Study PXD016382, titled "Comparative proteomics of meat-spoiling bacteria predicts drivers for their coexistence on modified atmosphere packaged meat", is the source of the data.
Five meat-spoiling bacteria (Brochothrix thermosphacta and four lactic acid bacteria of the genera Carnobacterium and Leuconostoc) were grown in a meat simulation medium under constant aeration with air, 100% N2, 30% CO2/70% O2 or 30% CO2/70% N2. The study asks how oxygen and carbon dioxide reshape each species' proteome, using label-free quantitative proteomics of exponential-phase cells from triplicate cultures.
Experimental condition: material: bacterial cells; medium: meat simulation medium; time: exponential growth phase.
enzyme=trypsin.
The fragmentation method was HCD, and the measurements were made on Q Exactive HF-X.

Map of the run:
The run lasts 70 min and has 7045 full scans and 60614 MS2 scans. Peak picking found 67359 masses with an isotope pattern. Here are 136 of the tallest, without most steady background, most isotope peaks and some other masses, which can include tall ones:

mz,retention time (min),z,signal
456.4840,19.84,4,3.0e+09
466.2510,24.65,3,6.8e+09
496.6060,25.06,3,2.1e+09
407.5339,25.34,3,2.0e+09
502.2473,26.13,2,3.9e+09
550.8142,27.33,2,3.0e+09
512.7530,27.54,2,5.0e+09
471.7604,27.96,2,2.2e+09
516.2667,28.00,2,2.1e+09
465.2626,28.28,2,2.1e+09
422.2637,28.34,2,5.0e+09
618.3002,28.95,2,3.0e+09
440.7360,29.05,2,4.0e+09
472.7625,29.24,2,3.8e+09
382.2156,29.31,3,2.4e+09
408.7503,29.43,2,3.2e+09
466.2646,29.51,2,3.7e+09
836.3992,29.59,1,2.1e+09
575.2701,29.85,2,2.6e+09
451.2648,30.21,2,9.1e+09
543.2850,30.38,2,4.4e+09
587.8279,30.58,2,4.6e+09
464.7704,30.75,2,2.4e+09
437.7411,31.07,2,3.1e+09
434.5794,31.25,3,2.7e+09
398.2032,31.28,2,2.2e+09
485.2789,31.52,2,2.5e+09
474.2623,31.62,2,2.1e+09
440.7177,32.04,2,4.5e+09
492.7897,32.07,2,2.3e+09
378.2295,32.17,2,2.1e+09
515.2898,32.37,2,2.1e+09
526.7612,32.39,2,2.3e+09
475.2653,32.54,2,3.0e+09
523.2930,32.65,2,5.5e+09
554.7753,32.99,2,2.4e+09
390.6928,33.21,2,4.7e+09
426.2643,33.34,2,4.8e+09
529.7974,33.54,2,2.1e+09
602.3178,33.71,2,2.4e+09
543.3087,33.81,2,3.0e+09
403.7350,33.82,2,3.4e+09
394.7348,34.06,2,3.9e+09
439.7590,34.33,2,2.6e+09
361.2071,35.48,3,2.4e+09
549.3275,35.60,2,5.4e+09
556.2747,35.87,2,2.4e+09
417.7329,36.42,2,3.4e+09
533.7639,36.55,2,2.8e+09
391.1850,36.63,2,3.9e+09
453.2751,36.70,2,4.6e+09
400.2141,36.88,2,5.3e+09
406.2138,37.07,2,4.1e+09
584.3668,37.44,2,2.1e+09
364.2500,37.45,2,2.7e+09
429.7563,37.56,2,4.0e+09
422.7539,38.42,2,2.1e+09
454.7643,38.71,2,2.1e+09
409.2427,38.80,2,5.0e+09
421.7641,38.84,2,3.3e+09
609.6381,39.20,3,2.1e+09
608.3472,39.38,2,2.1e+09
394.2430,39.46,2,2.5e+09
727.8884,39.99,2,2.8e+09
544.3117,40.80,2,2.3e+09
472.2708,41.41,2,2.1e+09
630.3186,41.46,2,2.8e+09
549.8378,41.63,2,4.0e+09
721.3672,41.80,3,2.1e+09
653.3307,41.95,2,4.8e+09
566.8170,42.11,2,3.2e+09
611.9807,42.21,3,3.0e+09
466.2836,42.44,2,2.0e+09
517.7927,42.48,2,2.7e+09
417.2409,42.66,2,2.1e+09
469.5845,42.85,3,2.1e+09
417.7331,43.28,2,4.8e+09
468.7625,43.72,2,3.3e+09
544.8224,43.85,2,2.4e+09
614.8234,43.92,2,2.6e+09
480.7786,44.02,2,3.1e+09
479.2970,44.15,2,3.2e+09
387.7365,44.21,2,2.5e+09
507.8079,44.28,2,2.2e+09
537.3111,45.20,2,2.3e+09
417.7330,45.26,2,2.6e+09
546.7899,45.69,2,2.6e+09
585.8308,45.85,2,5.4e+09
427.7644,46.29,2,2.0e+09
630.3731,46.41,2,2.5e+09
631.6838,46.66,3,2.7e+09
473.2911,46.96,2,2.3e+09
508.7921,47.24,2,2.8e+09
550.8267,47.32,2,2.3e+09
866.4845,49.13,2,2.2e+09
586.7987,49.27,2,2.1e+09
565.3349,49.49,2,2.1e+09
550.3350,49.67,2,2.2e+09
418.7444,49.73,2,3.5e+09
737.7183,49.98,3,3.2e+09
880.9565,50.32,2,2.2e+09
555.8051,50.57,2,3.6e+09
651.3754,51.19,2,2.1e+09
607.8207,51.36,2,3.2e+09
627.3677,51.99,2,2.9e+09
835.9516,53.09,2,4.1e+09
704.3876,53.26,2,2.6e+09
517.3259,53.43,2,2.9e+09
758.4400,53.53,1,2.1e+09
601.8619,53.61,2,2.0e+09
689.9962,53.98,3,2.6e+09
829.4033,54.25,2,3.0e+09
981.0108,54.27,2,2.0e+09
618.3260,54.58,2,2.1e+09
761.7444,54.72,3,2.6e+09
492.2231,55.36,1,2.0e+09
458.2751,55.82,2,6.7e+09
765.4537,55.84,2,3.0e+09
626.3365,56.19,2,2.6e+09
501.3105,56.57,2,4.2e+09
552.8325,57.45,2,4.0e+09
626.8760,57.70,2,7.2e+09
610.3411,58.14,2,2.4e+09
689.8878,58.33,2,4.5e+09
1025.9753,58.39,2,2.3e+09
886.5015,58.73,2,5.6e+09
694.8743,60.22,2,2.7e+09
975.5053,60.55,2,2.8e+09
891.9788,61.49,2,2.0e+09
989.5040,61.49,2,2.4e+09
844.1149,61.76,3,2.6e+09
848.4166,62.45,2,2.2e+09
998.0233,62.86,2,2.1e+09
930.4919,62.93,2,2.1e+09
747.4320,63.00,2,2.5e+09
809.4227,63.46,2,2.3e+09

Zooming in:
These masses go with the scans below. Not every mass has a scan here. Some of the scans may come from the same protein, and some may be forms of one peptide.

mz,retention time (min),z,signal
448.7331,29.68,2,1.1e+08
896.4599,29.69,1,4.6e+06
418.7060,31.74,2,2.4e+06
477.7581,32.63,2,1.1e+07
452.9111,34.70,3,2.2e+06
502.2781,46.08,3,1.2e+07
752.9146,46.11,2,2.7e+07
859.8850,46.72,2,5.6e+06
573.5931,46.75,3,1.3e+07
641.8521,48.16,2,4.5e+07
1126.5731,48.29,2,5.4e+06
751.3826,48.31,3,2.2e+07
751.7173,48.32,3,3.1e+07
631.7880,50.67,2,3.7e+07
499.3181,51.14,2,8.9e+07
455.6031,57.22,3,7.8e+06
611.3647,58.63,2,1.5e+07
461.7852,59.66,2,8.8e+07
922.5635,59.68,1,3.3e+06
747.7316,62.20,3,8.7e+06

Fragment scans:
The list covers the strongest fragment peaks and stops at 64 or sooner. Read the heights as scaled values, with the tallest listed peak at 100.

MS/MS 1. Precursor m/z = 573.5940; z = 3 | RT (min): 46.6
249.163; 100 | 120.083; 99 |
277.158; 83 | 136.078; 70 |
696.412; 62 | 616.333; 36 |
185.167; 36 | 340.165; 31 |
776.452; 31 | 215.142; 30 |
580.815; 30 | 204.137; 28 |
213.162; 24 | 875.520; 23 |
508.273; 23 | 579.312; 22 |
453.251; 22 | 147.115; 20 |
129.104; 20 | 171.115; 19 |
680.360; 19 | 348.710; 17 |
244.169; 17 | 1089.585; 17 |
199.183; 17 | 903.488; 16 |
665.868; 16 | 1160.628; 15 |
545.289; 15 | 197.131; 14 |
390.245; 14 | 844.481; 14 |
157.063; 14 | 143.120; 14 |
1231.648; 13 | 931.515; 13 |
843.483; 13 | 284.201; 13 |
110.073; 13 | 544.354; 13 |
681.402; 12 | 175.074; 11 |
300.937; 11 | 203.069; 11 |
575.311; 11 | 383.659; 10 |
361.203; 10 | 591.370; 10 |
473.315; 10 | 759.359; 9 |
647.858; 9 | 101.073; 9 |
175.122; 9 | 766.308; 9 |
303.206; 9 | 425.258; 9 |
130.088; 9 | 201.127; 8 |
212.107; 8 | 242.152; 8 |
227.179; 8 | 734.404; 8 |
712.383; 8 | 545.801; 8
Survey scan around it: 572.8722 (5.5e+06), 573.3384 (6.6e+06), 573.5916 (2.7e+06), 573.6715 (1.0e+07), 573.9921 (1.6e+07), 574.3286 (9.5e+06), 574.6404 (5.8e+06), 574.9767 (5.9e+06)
Peptide: SDPTHDAEDATAFWR, 90%
Matched peaks: 110.07: immonium H, 120.08: immonium F, 175.07: a2, 175.12: y1, 203.07: b2, 361.20: y2, 508.27: y3, 579.31: y4, 680.36: y5
Probable second peptide in the scan: LYIVAAGTSYHAGLVGK (3+), giving 147.12: y1, 204.14: y2, 277.16: b2, 303.21: y3, 390.25: b3, 473.32: y5, 544.35: y6, 844.48: y8, 931.52: y9, 1089.59: y11, 1160.63: y12

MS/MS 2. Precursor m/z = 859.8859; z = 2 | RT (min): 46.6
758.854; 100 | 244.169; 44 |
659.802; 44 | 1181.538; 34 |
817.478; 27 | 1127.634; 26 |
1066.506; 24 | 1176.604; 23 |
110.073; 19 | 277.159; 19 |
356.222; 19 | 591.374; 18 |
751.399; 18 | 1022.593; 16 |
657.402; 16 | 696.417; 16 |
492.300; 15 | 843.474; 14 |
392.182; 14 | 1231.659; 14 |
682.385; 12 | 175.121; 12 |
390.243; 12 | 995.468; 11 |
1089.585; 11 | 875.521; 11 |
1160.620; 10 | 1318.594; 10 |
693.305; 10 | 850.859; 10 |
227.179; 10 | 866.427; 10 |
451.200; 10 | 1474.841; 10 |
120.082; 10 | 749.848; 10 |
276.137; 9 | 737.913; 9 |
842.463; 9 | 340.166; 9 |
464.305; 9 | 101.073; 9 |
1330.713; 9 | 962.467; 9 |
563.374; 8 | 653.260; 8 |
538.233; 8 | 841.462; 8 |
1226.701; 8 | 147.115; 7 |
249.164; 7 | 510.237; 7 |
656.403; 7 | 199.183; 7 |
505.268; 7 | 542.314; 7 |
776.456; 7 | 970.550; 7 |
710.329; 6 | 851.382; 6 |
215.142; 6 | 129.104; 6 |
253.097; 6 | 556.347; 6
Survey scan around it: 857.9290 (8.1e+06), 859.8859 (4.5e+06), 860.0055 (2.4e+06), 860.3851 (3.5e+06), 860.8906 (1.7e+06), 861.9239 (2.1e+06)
Peptide: SDPTHDAEDATAFWR, 99%
Matched peaks: 110.07: immonium H, 120.08: immonium F, 175.12: y1, 451.20: DPTH internal, 510.24: a5, 538.23: b5, 653.26: b6, 659.80: y11^2, 710.33: y12^2, 749.85: y13-H2O^2, 751.40: y6, 758.85: y13^2, 866.43: y7, 995.47: y8, 1066.51: y9, 1181.54: y10, 1318.59: y11
Probable second peptide in the scan: LLQHVGQVFPNQLPK (2+), giving 147.12: y1, 227.18: b2, 244.17: y2, 492.30: b4, 696.42: y6, 776.46: b7, 875.52: b8, 1022.59: b9, 1127.63: y10, 1226.70: y11, 1474.84: b13

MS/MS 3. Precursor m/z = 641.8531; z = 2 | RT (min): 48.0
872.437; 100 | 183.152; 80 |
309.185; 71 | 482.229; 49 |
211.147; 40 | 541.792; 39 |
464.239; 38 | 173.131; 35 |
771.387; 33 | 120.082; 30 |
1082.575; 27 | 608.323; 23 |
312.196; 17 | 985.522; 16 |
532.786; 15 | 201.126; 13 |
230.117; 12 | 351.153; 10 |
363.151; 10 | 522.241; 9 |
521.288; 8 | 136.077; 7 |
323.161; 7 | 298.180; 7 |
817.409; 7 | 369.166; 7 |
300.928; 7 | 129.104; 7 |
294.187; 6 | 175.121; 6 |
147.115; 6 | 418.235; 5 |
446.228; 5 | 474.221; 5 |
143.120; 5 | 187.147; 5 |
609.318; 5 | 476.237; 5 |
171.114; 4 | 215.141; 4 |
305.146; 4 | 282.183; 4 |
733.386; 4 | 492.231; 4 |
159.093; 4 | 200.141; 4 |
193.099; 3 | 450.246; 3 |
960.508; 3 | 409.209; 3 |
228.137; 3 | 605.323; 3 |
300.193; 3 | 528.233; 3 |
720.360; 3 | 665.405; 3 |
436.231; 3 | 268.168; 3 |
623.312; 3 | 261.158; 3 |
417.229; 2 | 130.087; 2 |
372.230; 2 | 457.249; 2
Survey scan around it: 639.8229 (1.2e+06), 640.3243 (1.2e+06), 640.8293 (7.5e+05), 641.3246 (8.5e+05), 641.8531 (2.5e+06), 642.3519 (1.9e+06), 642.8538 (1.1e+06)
Peptide: SLPITYSAQFR, 99%
Matched peaks: 120.08: immonium F, 136.08: immonium Y, 173.13: a2, 175.12: y1, 183.15: LP-CO internal, 187.15: IT-CO internal, 201.13: b2, 211.15: LP internal, 215.14: IT internal, 294.19: PIT-H2O internal, 298.18: b3, 312.20: PIT internal, 450.25: y3, 521.29: y4, 532.79: y9-H2O^2, 541.79: y9^2, 608.32: y5, 771.39: y6, 872.44: y7, 985.52: y8, 1082.58: y9

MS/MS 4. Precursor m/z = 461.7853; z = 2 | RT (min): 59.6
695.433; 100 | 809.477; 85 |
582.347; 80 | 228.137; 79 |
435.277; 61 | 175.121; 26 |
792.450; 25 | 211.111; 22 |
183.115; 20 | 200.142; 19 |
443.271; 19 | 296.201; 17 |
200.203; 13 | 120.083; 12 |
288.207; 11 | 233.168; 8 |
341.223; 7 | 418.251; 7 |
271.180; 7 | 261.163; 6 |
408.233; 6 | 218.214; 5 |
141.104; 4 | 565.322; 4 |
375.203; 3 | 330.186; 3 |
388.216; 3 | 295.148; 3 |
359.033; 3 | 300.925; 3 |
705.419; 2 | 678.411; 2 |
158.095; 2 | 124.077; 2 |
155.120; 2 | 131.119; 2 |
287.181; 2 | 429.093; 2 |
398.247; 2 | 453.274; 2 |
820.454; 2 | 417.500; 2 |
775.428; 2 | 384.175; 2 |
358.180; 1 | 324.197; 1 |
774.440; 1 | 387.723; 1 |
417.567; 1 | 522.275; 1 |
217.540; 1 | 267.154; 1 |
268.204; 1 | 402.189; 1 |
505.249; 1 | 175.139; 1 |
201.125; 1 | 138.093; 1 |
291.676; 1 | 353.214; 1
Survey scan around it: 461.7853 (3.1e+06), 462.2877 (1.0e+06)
Peptide: INLFFIR, 99%
Matched peaks: 120.08: immonium F, 158.10: y1-NH3, 175.12: y1, 200.14: a2, 211.11: b2-NH3, 228.14: b2, 233.17: LF-CO internal, 261.16: LF internal, 267.15: FF-CO internal, 271.18: y2-NH3, 288.21: y2, 291.68: y4^2, 295.15: FF internal, 324.20: b3-NH3, 341.22: b3, 408.23: LFF internal, 418.25: y3-NH3, 435.28: y3, 453.27: precursor-NH3^2, 522.28: NLFF internal, 565.32: y4-NH3, 582.35: y4, 678.41: y5-NH3, 695.43: y5, 792.45: y6-NH3, 809.48: y6

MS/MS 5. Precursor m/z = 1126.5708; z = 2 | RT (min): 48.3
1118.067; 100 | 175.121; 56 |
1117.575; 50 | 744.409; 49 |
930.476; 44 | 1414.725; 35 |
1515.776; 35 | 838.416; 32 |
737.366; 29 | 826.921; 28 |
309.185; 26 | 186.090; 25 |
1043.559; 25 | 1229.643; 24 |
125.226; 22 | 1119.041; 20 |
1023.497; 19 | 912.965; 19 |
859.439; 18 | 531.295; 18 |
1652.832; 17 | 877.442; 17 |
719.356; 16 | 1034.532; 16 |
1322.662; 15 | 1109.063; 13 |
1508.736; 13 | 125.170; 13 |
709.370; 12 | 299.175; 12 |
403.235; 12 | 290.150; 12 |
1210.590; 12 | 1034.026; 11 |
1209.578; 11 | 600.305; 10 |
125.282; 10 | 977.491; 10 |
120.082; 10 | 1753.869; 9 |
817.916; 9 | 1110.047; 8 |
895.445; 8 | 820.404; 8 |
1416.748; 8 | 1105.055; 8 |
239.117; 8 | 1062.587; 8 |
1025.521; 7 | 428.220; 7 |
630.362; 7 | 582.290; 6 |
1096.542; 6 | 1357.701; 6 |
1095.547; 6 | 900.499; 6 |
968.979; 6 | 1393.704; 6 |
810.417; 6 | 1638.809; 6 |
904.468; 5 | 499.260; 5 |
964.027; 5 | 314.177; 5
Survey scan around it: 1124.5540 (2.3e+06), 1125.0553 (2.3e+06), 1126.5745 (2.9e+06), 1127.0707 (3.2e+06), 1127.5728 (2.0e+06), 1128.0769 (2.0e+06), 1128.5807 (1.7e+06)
Peptide: GQLEATHTGQWIADNVQLDR, 99%
Matched peaks: 175.12: y1, 186.09: b2, 239.12: TH internal, 290.15: y2, 299.18: b3, 314.18: LEA internal, 403.24: y3, 428.22: b4, 499.26: b5, 531.30: y4, 582.29: b6-H2O, 600.31: b6, 630.36: y5, 709.37: a7, 719.36: b7-H2O, 737.37: b7, 744.41: y6, 810.42: a8, 817.92: y14-H2O^2, 820.40: b8-H2O, 826.92: y14^2, 838.42: b8, 859.44: y7, 877.44: y15^2, 895.45: b9, 912.97: y16^2, 930.48: y8, 968.98: y17-NH3^2, 977.49: y17^2, 1023.50: b10, 1025.52: y18-NH3^2, 1034.03: y18^2, 1034.53: y18^2 13C, 1043.56: y9, 1117.58: precursor-H2O^2, 1118.07: precursor-NH3^2, 1209.58: b11, 1210.59: b11 13C, 1229.64: y10, 1322.66: b12, 1357.70: y11, 1393.70: b13, 1414.73: y12, 1508.74: b14, 1515.78: y13, 1652.83: y14, 1753.87: y15

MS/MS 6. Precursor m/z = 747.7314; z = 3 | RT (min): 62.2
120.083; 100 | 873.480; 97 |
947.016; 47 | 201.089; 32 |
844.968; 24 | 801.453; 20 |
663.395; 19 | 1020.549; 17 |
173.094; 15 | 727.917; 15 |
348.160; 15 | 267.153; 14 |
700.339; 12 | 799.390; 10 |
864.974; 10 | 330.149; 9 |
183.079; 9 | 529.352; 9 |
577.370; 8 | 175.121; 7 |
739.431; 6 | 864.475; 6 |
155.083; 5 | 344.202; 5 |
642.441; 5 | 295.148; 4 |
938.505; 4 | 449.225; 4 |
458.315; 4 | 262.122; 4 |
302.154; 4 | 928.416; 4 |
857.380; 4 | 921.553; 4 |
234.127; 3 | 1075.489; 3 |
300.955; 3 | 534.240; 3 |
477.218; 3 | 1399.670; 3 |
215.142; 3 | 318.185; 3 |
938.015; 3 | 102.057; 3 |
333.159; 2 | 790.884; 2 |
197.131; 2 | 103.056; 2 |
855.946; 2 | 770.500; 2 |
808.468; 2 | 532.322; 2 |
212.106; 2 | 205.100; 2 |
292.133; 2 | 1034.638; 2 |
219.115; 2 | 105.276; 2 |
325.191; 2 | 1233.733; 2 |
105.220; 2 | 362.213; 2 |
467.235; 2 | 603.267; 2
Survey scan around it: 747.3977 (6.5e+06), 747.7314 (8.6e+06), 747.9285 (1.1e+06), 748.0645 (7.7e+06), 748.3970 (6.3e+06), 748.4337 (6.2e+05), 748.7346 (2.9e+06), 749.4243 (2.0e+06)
Peptide: EAFFGSFEGDRLNQLAGLLR isolated at M+1, 99%
Matched peaks: 102.06: a1, 120.08: immonium F, 173.09: a2, 175.12: y1, 183.08: b2-H2O, 201.09: b2, 205.10: FG internal, 219.12: AF internal, 267.15: FF-CO internal, 292.13: FGS internal, 295.15: FF internal, 330.15: b3-H2O, 348.16: b3, 458.32: y4, 477.22: b4-H2O, 529.35: y5, 534.24: b5-H2O, 577.37: y10^2, 642.44: y6, 663.40: y12^2, 727.92: y13^2, 770.50: y7, 801.45: y14^2, 844.97: y15^2, 864.48: y16-H2O^2, 864.97: y16-NH3^2, 873.48: y16^2, 938.02: y17-H2O^2, 938.51: y17-NH3^2, 947.02: y17^2, 1020.55: y18^2

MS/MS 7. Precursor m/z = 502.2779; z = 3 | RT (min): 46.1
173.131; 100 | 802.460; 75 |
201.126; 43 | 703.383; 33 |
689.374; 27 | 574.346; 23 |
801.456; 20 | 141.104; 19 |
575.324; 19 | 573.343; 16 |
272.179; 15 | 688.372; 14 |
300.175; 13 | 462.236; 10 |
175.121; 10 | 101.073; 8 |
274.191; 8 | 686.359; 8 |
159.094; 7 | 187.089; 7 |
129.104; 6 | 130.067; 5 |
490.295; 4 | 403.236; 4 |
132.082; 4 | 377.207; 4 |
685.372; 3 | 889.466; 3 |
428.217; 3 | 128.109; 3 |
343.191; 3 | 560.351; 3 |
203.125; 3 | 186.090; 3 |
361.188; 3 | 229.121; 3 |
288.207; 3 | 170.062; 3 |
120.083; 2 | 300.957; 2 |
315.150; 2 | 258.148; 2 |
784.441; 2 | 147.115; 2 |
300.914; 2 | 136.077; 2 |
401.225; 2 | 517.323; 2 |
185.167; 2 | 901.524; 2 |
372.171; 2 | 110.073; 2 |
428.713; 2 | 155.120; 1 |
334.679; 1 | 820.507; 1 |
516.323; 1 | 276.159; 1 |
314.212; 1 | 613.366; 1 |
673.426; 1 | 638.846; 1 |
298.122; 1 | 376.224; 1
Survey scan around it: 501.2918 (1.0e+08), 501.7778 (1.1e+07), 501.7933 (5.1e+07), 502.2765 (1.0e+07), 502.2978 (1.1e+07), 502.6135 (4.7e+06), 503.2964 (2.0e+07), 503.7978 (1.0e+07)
Peptide: KIQGWSDSLLTEK, 90%
Matched peaks: 129.10: y1-H2O, 130.07: y2-NH3^2, 147.12: y1, 159.09: immonium W, 258.15: y2-H2O, 276.16: y2, 377.21: y3, 490.30: y4

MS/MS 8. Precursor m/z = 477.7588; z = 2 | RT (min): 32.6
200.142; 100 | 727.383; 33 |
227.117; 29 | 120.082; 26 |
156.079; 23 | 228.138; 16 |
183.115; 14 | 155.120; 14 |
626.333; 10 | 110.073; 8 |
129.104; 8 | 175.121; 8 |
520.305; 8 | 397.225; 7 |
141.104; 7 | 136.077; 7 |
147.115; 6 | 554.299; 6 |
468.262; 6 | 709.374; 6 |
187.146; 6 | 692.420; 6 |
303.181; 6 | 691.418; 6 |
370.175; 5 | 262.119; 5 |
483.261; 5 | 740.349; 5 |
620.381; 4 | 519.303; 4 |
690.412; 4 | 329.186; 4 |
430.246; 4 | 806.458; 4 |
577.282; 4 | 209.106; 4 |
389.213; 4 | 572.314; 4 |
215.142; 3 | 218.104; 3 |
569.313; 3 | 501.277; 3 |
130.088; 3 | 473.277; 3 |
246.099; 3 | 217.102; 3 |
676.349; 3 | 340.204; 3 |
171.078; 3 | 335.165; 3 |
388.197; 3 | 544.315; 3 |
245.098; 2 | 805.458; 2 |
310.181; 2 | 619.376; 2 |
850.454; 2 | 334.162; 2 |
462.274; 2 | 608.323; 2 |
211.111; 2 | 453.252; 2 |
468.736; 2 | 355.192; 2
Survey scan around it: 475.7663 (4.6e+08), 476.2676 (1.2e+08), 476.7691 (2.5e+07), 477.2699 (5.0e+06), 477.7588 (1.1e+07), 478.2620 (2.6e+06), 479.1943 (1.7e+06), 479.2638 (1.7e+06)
Peptide: none found

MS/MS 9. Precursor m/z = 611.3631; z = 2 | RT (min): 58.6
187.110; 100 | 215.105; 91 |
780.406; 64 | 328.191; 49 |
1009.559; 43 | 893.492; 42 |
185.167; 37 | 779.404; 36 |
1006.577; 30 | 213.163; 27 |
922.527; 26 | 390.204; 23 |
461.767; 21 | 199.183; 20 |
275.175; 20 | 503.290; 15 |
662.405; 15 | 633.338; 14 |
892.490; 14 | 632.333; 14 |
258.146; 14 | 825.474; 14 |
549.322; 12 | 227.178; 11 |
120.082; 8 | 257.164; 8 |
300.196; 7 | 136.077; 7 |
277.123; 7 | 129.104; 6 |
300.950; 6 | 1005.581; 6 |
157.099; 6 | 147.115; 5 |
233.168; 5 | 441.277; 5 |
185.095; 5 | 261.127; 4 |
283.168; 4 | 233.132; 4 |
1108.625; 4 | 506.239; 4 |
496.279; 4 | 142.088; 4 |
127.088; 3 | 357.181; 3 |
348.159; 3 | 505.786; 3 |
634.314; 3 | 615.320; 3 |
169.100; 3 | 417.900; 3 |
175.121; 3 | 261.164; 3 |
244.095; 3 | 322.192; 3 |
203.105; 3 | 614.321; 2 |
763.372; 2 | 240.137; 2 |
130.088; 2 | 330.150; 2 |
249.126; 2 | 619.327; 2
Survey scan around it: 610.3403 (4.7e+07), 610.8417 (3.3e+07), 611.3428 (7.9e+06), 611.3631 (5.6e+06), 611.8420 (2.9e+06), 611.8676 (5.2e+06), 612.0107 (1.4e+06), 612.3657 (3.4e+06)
Peptide: IVSPYLNLFR, 99%
Matched peaks: 120.08: immonium F, 136.08: immonium Y, 175.12: y1, 185.17: a2, 213.16: b2, 300.20: b3, 322.19: y2, 330.15: SPY-H2O internal, 348.16: SPY internal, 461.77: y7^2, 496.28: y8-H2O^2, 549.32: y4, 662.41: y5, 825.47: y6, 922.53: y7, 1009.56: y8, 1108.63: y9
Probable second peptide in the scan: DVLLFELDQK (2+), giving 147.12: y1, 215.11: b2, 275.18: y2, 328.19: b3, 390.20: y3, 441.28: b4, 503.29: y4, 632.33: y5, 779.40: y6, 892.49: y7, 1005.58: y8

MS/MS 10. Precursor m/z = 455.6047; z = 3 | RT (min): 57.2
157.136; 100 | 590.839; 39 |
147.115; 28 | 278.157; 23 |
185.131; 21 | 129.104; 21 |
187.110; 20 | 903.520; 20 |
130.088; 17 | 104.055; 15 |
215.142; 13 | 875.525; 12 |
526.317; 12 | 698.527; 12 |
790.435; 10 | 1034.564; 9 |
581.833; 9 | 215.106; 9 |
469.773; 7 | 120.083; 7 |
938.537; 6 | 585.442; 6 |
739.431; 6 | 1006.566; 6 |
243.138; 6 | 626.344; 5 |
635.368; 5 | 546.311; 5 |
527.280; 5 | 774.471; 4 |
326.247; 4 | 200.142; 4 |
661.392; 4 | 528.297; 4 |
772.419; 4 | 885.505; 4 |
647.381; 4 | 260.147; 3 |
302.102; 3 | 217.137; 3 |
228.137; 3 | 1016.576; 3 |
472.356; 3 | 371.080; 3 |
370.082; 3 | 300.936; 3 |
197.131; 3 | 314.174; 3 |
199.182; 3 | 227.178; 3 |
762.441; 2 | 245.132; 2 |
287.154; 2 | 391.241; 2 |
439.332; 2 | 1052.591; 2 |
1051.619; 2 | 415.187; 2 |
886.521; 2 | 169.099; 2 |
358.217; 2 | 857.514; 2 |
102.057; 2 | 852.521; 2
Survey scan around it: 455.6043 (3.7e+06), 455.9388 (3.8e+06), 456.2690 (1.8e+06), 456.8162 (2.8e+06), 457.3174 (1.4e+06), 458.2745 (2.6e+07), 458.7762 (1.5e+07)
Peptide: LAEKNHFHKLK, 50%
Matched peaks: 102.06: immonium E, 120.08: immonium F, 129.10: y1-H2O, 130.09: y1-NH3, 147.12: y1, 157.14: a2, 185.13: b2, 314.17: b3, 526.32: y8^2, 527.28: KNHF internal, 581.83: y9-H2O^2, 590.84: y9^2, 1051.62: y8

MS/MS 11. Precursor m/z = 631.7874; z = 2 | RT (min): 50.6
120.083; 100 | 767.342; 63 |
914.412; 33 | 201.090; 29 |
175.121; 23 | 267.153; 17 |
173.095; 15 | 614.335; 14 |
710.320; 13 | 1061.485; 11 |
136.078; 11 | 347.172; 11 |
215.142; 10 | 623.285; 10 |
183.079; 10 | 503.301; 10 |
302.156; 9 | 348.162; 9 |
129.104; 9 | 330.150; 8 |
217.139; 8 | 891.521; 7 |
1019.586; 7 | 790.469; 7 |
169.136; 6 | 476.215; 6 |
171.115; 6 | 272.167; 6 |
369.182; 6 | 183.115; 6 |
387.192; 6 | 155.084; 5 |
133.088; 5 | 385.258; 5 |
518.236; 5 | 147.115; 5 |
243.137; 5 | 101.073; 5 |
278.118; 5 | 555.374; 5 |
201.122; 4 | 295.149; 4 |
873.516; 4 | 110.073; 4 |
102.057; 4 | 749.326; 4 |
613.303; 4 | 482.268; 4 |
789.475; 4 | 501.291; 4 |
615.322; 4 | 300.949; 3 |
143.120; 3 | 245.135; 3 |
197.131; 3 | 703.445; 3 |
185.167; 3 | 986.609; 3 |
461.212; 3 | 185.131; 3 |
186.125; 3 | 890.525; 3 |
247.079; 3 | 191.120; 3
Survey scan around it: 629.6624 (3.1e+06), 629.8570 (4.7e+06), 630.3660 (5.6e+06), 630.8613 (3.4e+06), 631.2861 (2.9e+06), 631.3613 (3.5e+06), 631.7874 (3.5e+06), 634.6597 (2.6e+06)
Peptide: EAFFGSFEGDR isolated at M+1, 99%
Matched peaks: 102.06: a1, 120.08: immonium F, 173.10: a2, 175.12: y1, 183.08: b2-H2O, 201.09: b2, 267.15: FF-CO internal, 295.15: FF internal, 330.15: b3-H2O, 347.17: y3, 348.16: b3, 476.22: y4, 623.29: y5, 710.32: y6, 749.33: y7-H2O, 767.34: y7, 914.41: y8, 1061.49: y9

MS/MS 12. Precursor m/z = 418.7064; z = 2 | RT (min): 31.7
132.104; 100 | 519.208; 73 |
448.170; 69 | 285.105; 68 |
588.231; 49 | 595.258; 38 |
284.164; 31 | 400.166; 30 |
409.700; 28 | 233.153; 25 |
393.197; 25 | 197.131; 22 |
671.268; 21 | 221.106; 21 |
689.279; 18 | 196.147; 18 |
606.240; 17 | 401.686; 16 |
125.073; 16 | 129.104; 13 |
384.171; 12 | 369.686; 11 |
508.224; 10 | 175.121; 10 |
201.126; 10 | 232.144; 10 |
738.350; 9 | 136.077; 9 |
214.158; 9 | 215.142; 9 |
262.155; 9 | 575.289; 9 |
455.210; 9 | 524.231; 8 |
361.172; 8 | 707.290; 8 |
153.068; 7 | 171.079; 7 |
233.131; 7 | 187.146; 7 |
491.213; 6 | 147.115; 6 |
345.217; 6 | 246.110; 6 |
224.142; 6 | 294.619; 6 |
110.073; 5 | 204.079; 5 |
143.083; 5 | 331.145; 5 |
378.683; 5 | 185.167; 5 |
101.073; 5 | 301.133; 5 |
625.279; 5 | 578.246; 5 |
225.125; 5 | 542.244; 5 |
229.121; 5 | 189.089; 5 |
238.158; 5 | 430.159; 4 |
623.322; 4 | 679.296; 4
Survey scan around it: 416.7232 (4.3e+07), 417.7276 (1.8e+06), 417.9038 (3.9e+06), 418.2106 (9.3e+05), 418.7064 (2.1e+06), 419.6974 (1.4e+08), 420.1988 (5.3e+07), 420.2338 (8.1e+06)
Peptide: QVTDMSR, 90%
Matched peaks: 101.07: a1, 175.12: y1, 262.16: y2, 393.20: y3, 409.70: precursor-H2O^2, 508.22: y4

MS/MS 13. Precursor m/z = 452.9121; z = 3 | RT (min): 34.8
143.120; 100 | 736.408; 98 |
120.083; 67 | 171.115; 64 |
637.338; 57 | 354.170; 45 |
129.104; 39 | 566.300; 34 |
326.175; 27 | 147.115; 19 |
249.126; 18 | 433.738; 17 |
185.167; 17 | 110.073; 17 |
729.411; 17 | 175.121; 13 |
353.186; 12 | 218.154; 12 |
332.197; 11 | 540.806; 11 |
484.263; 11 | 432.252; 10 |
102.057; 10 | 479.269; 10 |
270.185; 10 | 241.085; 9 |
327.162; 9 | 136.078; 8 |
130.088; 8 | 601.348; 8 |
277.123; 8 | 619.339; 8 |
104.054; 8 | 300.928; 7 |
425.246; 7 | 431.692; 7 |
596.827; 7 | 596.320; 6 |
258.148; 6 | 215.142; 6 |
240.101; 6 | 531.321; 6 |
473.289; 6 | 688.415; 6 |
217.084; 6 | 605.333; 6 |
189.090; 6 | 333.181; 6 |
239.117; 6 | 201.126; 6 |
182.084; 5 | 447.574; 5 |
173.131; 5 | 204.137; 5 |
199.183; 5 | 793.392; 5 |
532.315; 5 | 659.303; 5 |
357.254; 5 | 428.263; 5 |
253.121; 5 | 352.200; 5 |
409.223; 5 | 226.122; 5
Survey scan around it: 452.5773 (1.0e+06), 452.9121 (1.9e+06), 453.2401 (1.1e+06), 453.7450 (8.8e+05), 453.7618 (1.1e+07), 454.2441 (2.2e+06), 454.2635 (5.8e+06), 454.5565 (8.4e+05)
Peptide: FELTHQQAINR, 99%
Matched peaks: 102.06: immonium E, 110.07: immonium H, 120.08: immonium F, 175.12: y1, 249.13: a2, 277.12: b2, 352.20: LTH internal, 433.74: y7^2, 473.29: y4, 484.26: y8^2, 540.81: y9^2, 596.32: y10-H2O^2, 596.83: y10-H2O^2 13C, 601.35: y5, 605.33: y10^2, 729.41: y6

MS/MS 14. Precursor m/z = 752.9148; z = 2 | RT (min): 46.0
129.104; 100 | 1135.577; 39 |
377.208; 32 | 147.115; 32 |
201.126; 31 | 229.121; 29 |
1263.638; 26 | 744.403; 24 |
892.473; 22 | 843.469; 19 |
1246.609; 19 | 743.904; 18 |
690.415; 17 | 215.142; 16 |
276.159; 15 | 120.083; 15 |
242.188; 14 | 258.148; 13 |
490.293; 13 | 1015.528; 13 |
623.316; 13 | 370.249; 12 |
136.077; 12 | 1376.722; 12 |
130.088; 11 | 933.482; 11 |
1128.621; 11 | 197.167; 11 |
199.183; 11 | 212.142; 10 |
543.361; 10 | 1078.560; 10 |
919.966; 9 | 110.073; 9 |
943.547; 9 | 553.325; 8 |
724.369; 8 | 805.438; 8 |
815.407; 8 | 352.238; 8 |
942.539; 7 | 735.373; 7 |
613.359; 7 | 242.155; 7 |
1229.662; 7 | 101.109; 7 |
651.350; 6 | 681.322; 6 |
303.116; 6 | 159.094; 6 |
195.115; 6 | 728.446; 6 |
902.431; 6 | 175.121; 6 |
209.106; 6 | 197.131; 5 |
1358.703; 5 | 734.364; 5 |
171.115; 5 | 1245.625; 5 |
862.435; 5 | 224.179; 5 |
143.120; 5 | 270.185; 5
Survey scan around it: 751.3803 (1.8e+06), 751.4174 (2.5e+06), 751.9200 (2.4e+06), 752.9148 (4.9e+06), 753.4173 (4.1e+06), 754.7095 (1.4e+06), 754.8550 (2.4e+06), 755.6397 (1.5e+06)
Same neutral mass as scan 7, at another charge and at about the same time. The peaks in common include that scan's y1, y2, y3 and y4.
Peptide: KIQGWSDSLLTEK, 99%
Matched peaks: 101.11: a1, 129.10: y1-H2O, 130.09: y1-NH3, 147.12: y1, 159.09: immonium W, 197.13: LT-H2O internal, 201.13: SL internal, 215.14: LT internal, 224.18: b2-H2O, 242.16: IQ internal, 242.19: b2, 258.15: y2-H2O, 276.16: y2, 352.24: b3-H2O, 370.25: b3, 377.21: y3, 490.29: y4, 613.36: b5, 623.32: y11-H2O^2, 690.42: y6, 743.90: precursor-H2O^2, 744.40: precursor-NH3^2, 805.44: y7, 815.41: b7, 892.47: y8, 1015.53: b9, 1078.56: y9, 1128.62: b10, 1135.58: y10, 1229.66: b11, 1245.63: y11-H2O, 1246.61: y11-NH3, 1263.64: y11, 1358.70: b12, 1376.72: y12

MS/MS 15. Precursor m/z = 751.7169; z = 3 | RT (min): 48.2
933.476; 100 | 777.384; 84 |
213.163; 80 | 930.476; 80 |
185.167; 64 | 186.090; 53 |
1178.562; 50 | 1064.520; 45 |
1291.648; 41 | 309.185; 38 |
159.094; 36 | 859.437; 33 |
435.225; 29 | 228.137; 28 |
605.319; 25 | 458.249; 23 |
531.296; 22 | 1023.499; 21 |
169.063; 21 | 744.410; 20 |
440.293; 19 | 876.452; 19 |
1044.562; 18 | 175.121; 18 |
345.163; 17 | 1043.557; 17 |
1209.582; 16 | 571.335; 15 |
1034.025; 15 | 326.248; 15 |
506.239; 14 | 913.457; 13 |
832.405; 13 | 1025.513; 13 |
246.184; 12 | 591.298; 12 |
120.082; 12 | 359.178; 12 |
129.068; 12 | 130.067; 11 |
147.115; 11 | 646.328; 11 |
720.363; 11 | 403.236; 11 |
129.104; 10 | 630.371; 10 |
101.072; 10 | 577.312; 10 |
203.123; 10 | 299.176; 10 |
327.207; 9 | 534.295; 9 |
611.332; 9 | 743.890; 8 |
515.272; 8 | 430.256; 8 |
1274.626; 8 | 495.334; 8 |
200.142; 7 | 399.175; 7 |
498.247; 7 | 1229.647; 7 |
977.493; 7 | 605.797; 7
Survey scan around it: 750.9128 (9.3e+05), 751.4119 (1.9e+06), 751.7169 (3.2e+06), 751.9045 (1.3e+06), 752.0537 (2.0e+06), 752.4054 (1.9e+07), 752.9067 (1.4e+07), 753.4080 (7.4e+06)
Peptide: GQLEATHTGQWIADNVQLDR isolated at M+1, 90%
Matched peaks: 101.07: immonium Q, 159.09: immonium W, 169.06: b2-NH3, 175.12: y1, 186.09: b2, 299.18: b3, 403.24: y3, 531.30: y4, 630.37: y5, 744.41: y6, 859.44: y7, 913.46: y8-NH3, 930.48: y8, 977.49: y17^2, 1023.50: b10, 1025.51: y18-NH3^2, 1034.03: y18^2, 1043.56: y9, 1044.56: y9 13C, 1209.58: b11, 1229.65: y10
Probable second peptide in the scan: IVLNMGVGDAVSNSK (2+), giving 147.12: y1, 213.16: b2, 326.25: b3, 435.23: y4, 440.29: b4, 534.30: y5, 571.34: b5, 720.36: y7, 777.38: y8, 876.45: y9, 933.48: y10, 1064.52: y11, 1178.56: y12, 1291.65: y13

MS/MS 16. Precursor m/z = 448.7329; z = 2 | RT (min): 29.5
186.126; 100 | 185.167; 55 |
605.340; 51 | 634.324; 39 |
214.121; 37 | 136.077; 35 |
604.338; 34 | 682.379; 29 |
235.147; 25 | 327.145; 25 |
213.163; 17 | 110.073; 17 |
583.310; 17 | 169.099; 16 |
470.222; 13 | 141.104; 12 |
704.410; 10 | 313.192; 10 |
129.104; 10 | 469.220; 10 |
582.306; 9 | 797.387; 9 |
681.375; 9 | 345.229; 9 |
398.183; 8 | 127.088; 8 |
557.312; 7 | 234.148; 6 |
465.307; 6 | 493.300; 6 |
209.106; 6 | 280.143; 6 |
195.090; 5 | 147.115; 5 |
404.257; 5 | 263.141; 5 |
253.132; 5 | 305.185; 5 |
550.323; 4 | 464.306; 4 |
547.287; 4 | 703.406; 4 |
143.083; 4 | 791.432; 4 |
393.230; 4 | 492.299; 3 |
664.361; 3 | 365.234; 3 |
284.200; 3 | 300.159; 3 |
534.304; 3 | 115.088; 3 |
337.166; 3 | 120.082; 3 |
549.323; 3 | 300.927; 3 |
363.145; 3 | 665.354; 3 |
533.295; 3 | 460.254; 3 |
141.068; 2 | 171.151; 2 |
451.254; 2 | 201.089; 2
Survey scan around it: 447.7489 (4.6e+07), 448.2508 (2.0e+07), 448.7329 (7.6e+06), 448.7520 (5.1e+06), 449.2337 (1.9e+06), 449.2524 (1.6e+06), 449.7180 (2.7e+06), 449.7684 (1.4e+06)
Peptide: VYSSDLGR, 99%
Matched peaks: 136.08: immonium Y, 235.15: a2, 263.14: b2, 345.23: y3, 460.25: y4, 547.29: y5, 634.32: y6, 797.39: y7

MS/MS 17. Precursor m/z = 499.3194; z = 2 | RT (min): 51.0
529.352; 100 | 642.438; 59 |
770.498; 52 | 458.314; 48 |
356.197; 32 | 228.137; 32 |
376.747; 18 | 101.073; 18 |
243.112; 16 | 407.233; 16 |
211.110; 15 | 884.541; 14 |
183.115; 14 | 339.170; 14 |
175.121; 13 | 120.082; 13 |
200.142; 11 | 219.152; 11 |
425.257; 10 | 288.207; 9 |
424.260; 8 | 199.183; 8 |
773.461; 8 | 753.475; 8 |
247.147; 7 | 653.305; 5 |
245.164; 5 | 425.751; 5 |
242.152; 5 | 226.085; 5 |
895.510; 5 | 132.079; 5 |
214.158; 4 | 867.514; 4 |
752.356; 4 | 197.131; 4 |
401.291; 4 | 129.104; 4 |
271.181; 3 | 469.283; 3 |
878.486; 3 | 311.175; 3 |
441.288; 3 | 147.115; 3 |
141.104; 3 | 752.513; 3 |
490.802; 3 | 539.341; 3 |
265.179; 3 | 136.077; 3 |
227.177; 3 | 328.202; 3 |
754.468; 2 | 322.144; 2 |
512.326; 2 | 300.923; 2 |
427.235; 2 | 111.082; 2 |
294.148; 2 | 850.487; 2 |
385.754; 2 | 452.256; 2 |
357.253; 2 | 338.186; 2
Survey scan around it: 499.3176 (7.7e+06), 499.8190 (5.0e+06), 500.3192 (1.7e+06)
Peptide: LNQLAGLLR, 99%
Matched peaks: 101.07: immonium Q, 175.12: y1, 199.18: LL-CO internal, 200.14: a2, 211.11: b2-NH3, 214.16: QL-CO internal, 227.18: LL internal, 228.14: b2, 242.15: QL internal, 243.11: NQ internal, 265.18: y5^2, 271.18: y2-NH3, 288.21: y2, 328.20: a3, 338.19: b3-H2O, 339.17: b3-NH3, 356.20: b3, 385.75: y7^2, 401.29: y3, 427.24: NQLA internal, 441.29: y4-NH3, 452.26: b4-NH3, 458.31: y4, 469.28: b4, 490.80: precursor-NH3^2, 512.33: y5-NH3, 529.35: y5, 642.44: y6, 753.48: y7-NH3, 770.50: y7, 867.51: y8-NH3, 884.54: y8

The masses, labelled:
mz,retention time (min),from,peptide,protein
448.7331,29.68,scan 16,VYSSDLGR,Phosphoglycerate mutase family (A0ABM9V534)
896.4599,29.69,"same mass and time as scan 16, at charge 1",VYSSDLGR,Phosphoglycerate mutase family (A0ABM9V534)
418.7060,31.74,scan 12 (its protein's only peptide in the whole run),QVTDMSR,Uncharacterized protein (A0ABP2BAP6) (rests on one peptide)
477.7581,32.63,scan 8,unlabelled,-
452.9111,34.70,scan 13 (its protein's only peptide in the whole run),FELTHQQAINR,3-oxoacyl-[acyl-carrier protein] reductase (A0ABM9V6I0) (rests on one peptide)
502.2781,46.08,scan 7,KIQGWSDSLLTEK,Phosphoglycerate mutase family (A0ABM9V534)
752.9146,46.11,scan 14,KIQGWSDSLLTEK,Phosphoglycerate mutase family (A0ABM9V534)
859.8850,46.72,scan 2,SDPTHDAEDATAFWR,Phosphoglycerate mutase family (A0ABM9V534)
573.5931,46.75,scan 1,SDPTHDAEDATAFWR,Phosphoglycerate mutase family (A0ABM9V534)
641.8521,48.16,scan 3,SLPITYSAQFR,Phosphoglycerate mutase family (A0ABM9V534)
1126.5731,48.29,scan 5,GQLEATHTGQWIADNVQLDR,Phosphoglycerate mutase family (A0ABM9V534)
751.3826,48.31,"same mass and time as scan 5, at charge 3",GQLEATHTGQWIADNVQLDR,Phosphoglycerate mutase family (A0ABM9V534)
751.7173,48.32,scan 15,GQLEATHTGQWIADNVQLDR isolated at M+1,Phosphoglycerate mutase family (A0ABM9V534)
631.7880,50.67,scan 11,EAFFGSFEGDR isolated at M+1,Phosphoglycerate mutase family (A0ABM9V534)
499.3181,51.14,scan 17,LNQLAGLLR,Phosphoglycerate mutase family (A0ABM9V534)
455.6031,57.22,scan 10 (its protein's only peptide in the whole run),LAEKNHFHKLK (only a guess),"GNAT family N-acetyltransferase (A0AAW9K794), if the peptide is right (rests on one peptide)"
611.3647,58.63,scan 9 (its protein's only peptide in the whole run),IVSPYLNLFR,YggT family protein (A0A9Q3XTY5) (rests on one peptide)
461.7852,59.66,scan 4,INLFFIR,Phosphoglycerate mutase family (A0ABM9V534)
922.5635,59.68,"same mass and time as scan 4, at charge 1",INLFFIR,Phosphoglycerate mutase family (A0ABM9V534)
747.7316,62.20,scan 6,EAFFGSFEGDRLNQLAGLLR isolated at M+1,Phosphoglycerate mutase family (A0ABM9V534)

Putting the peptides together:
- Scans 1, 2, 3, 4, 5, 6, 7, 11, 14, 15, 16 and 17: 9 peptides of Phosphoglycerate mutase family (C122C_0018, A0ABM9V534). These scans cover residues 4-10, 21-61, 78-108 and 135-149 of its 217 residues.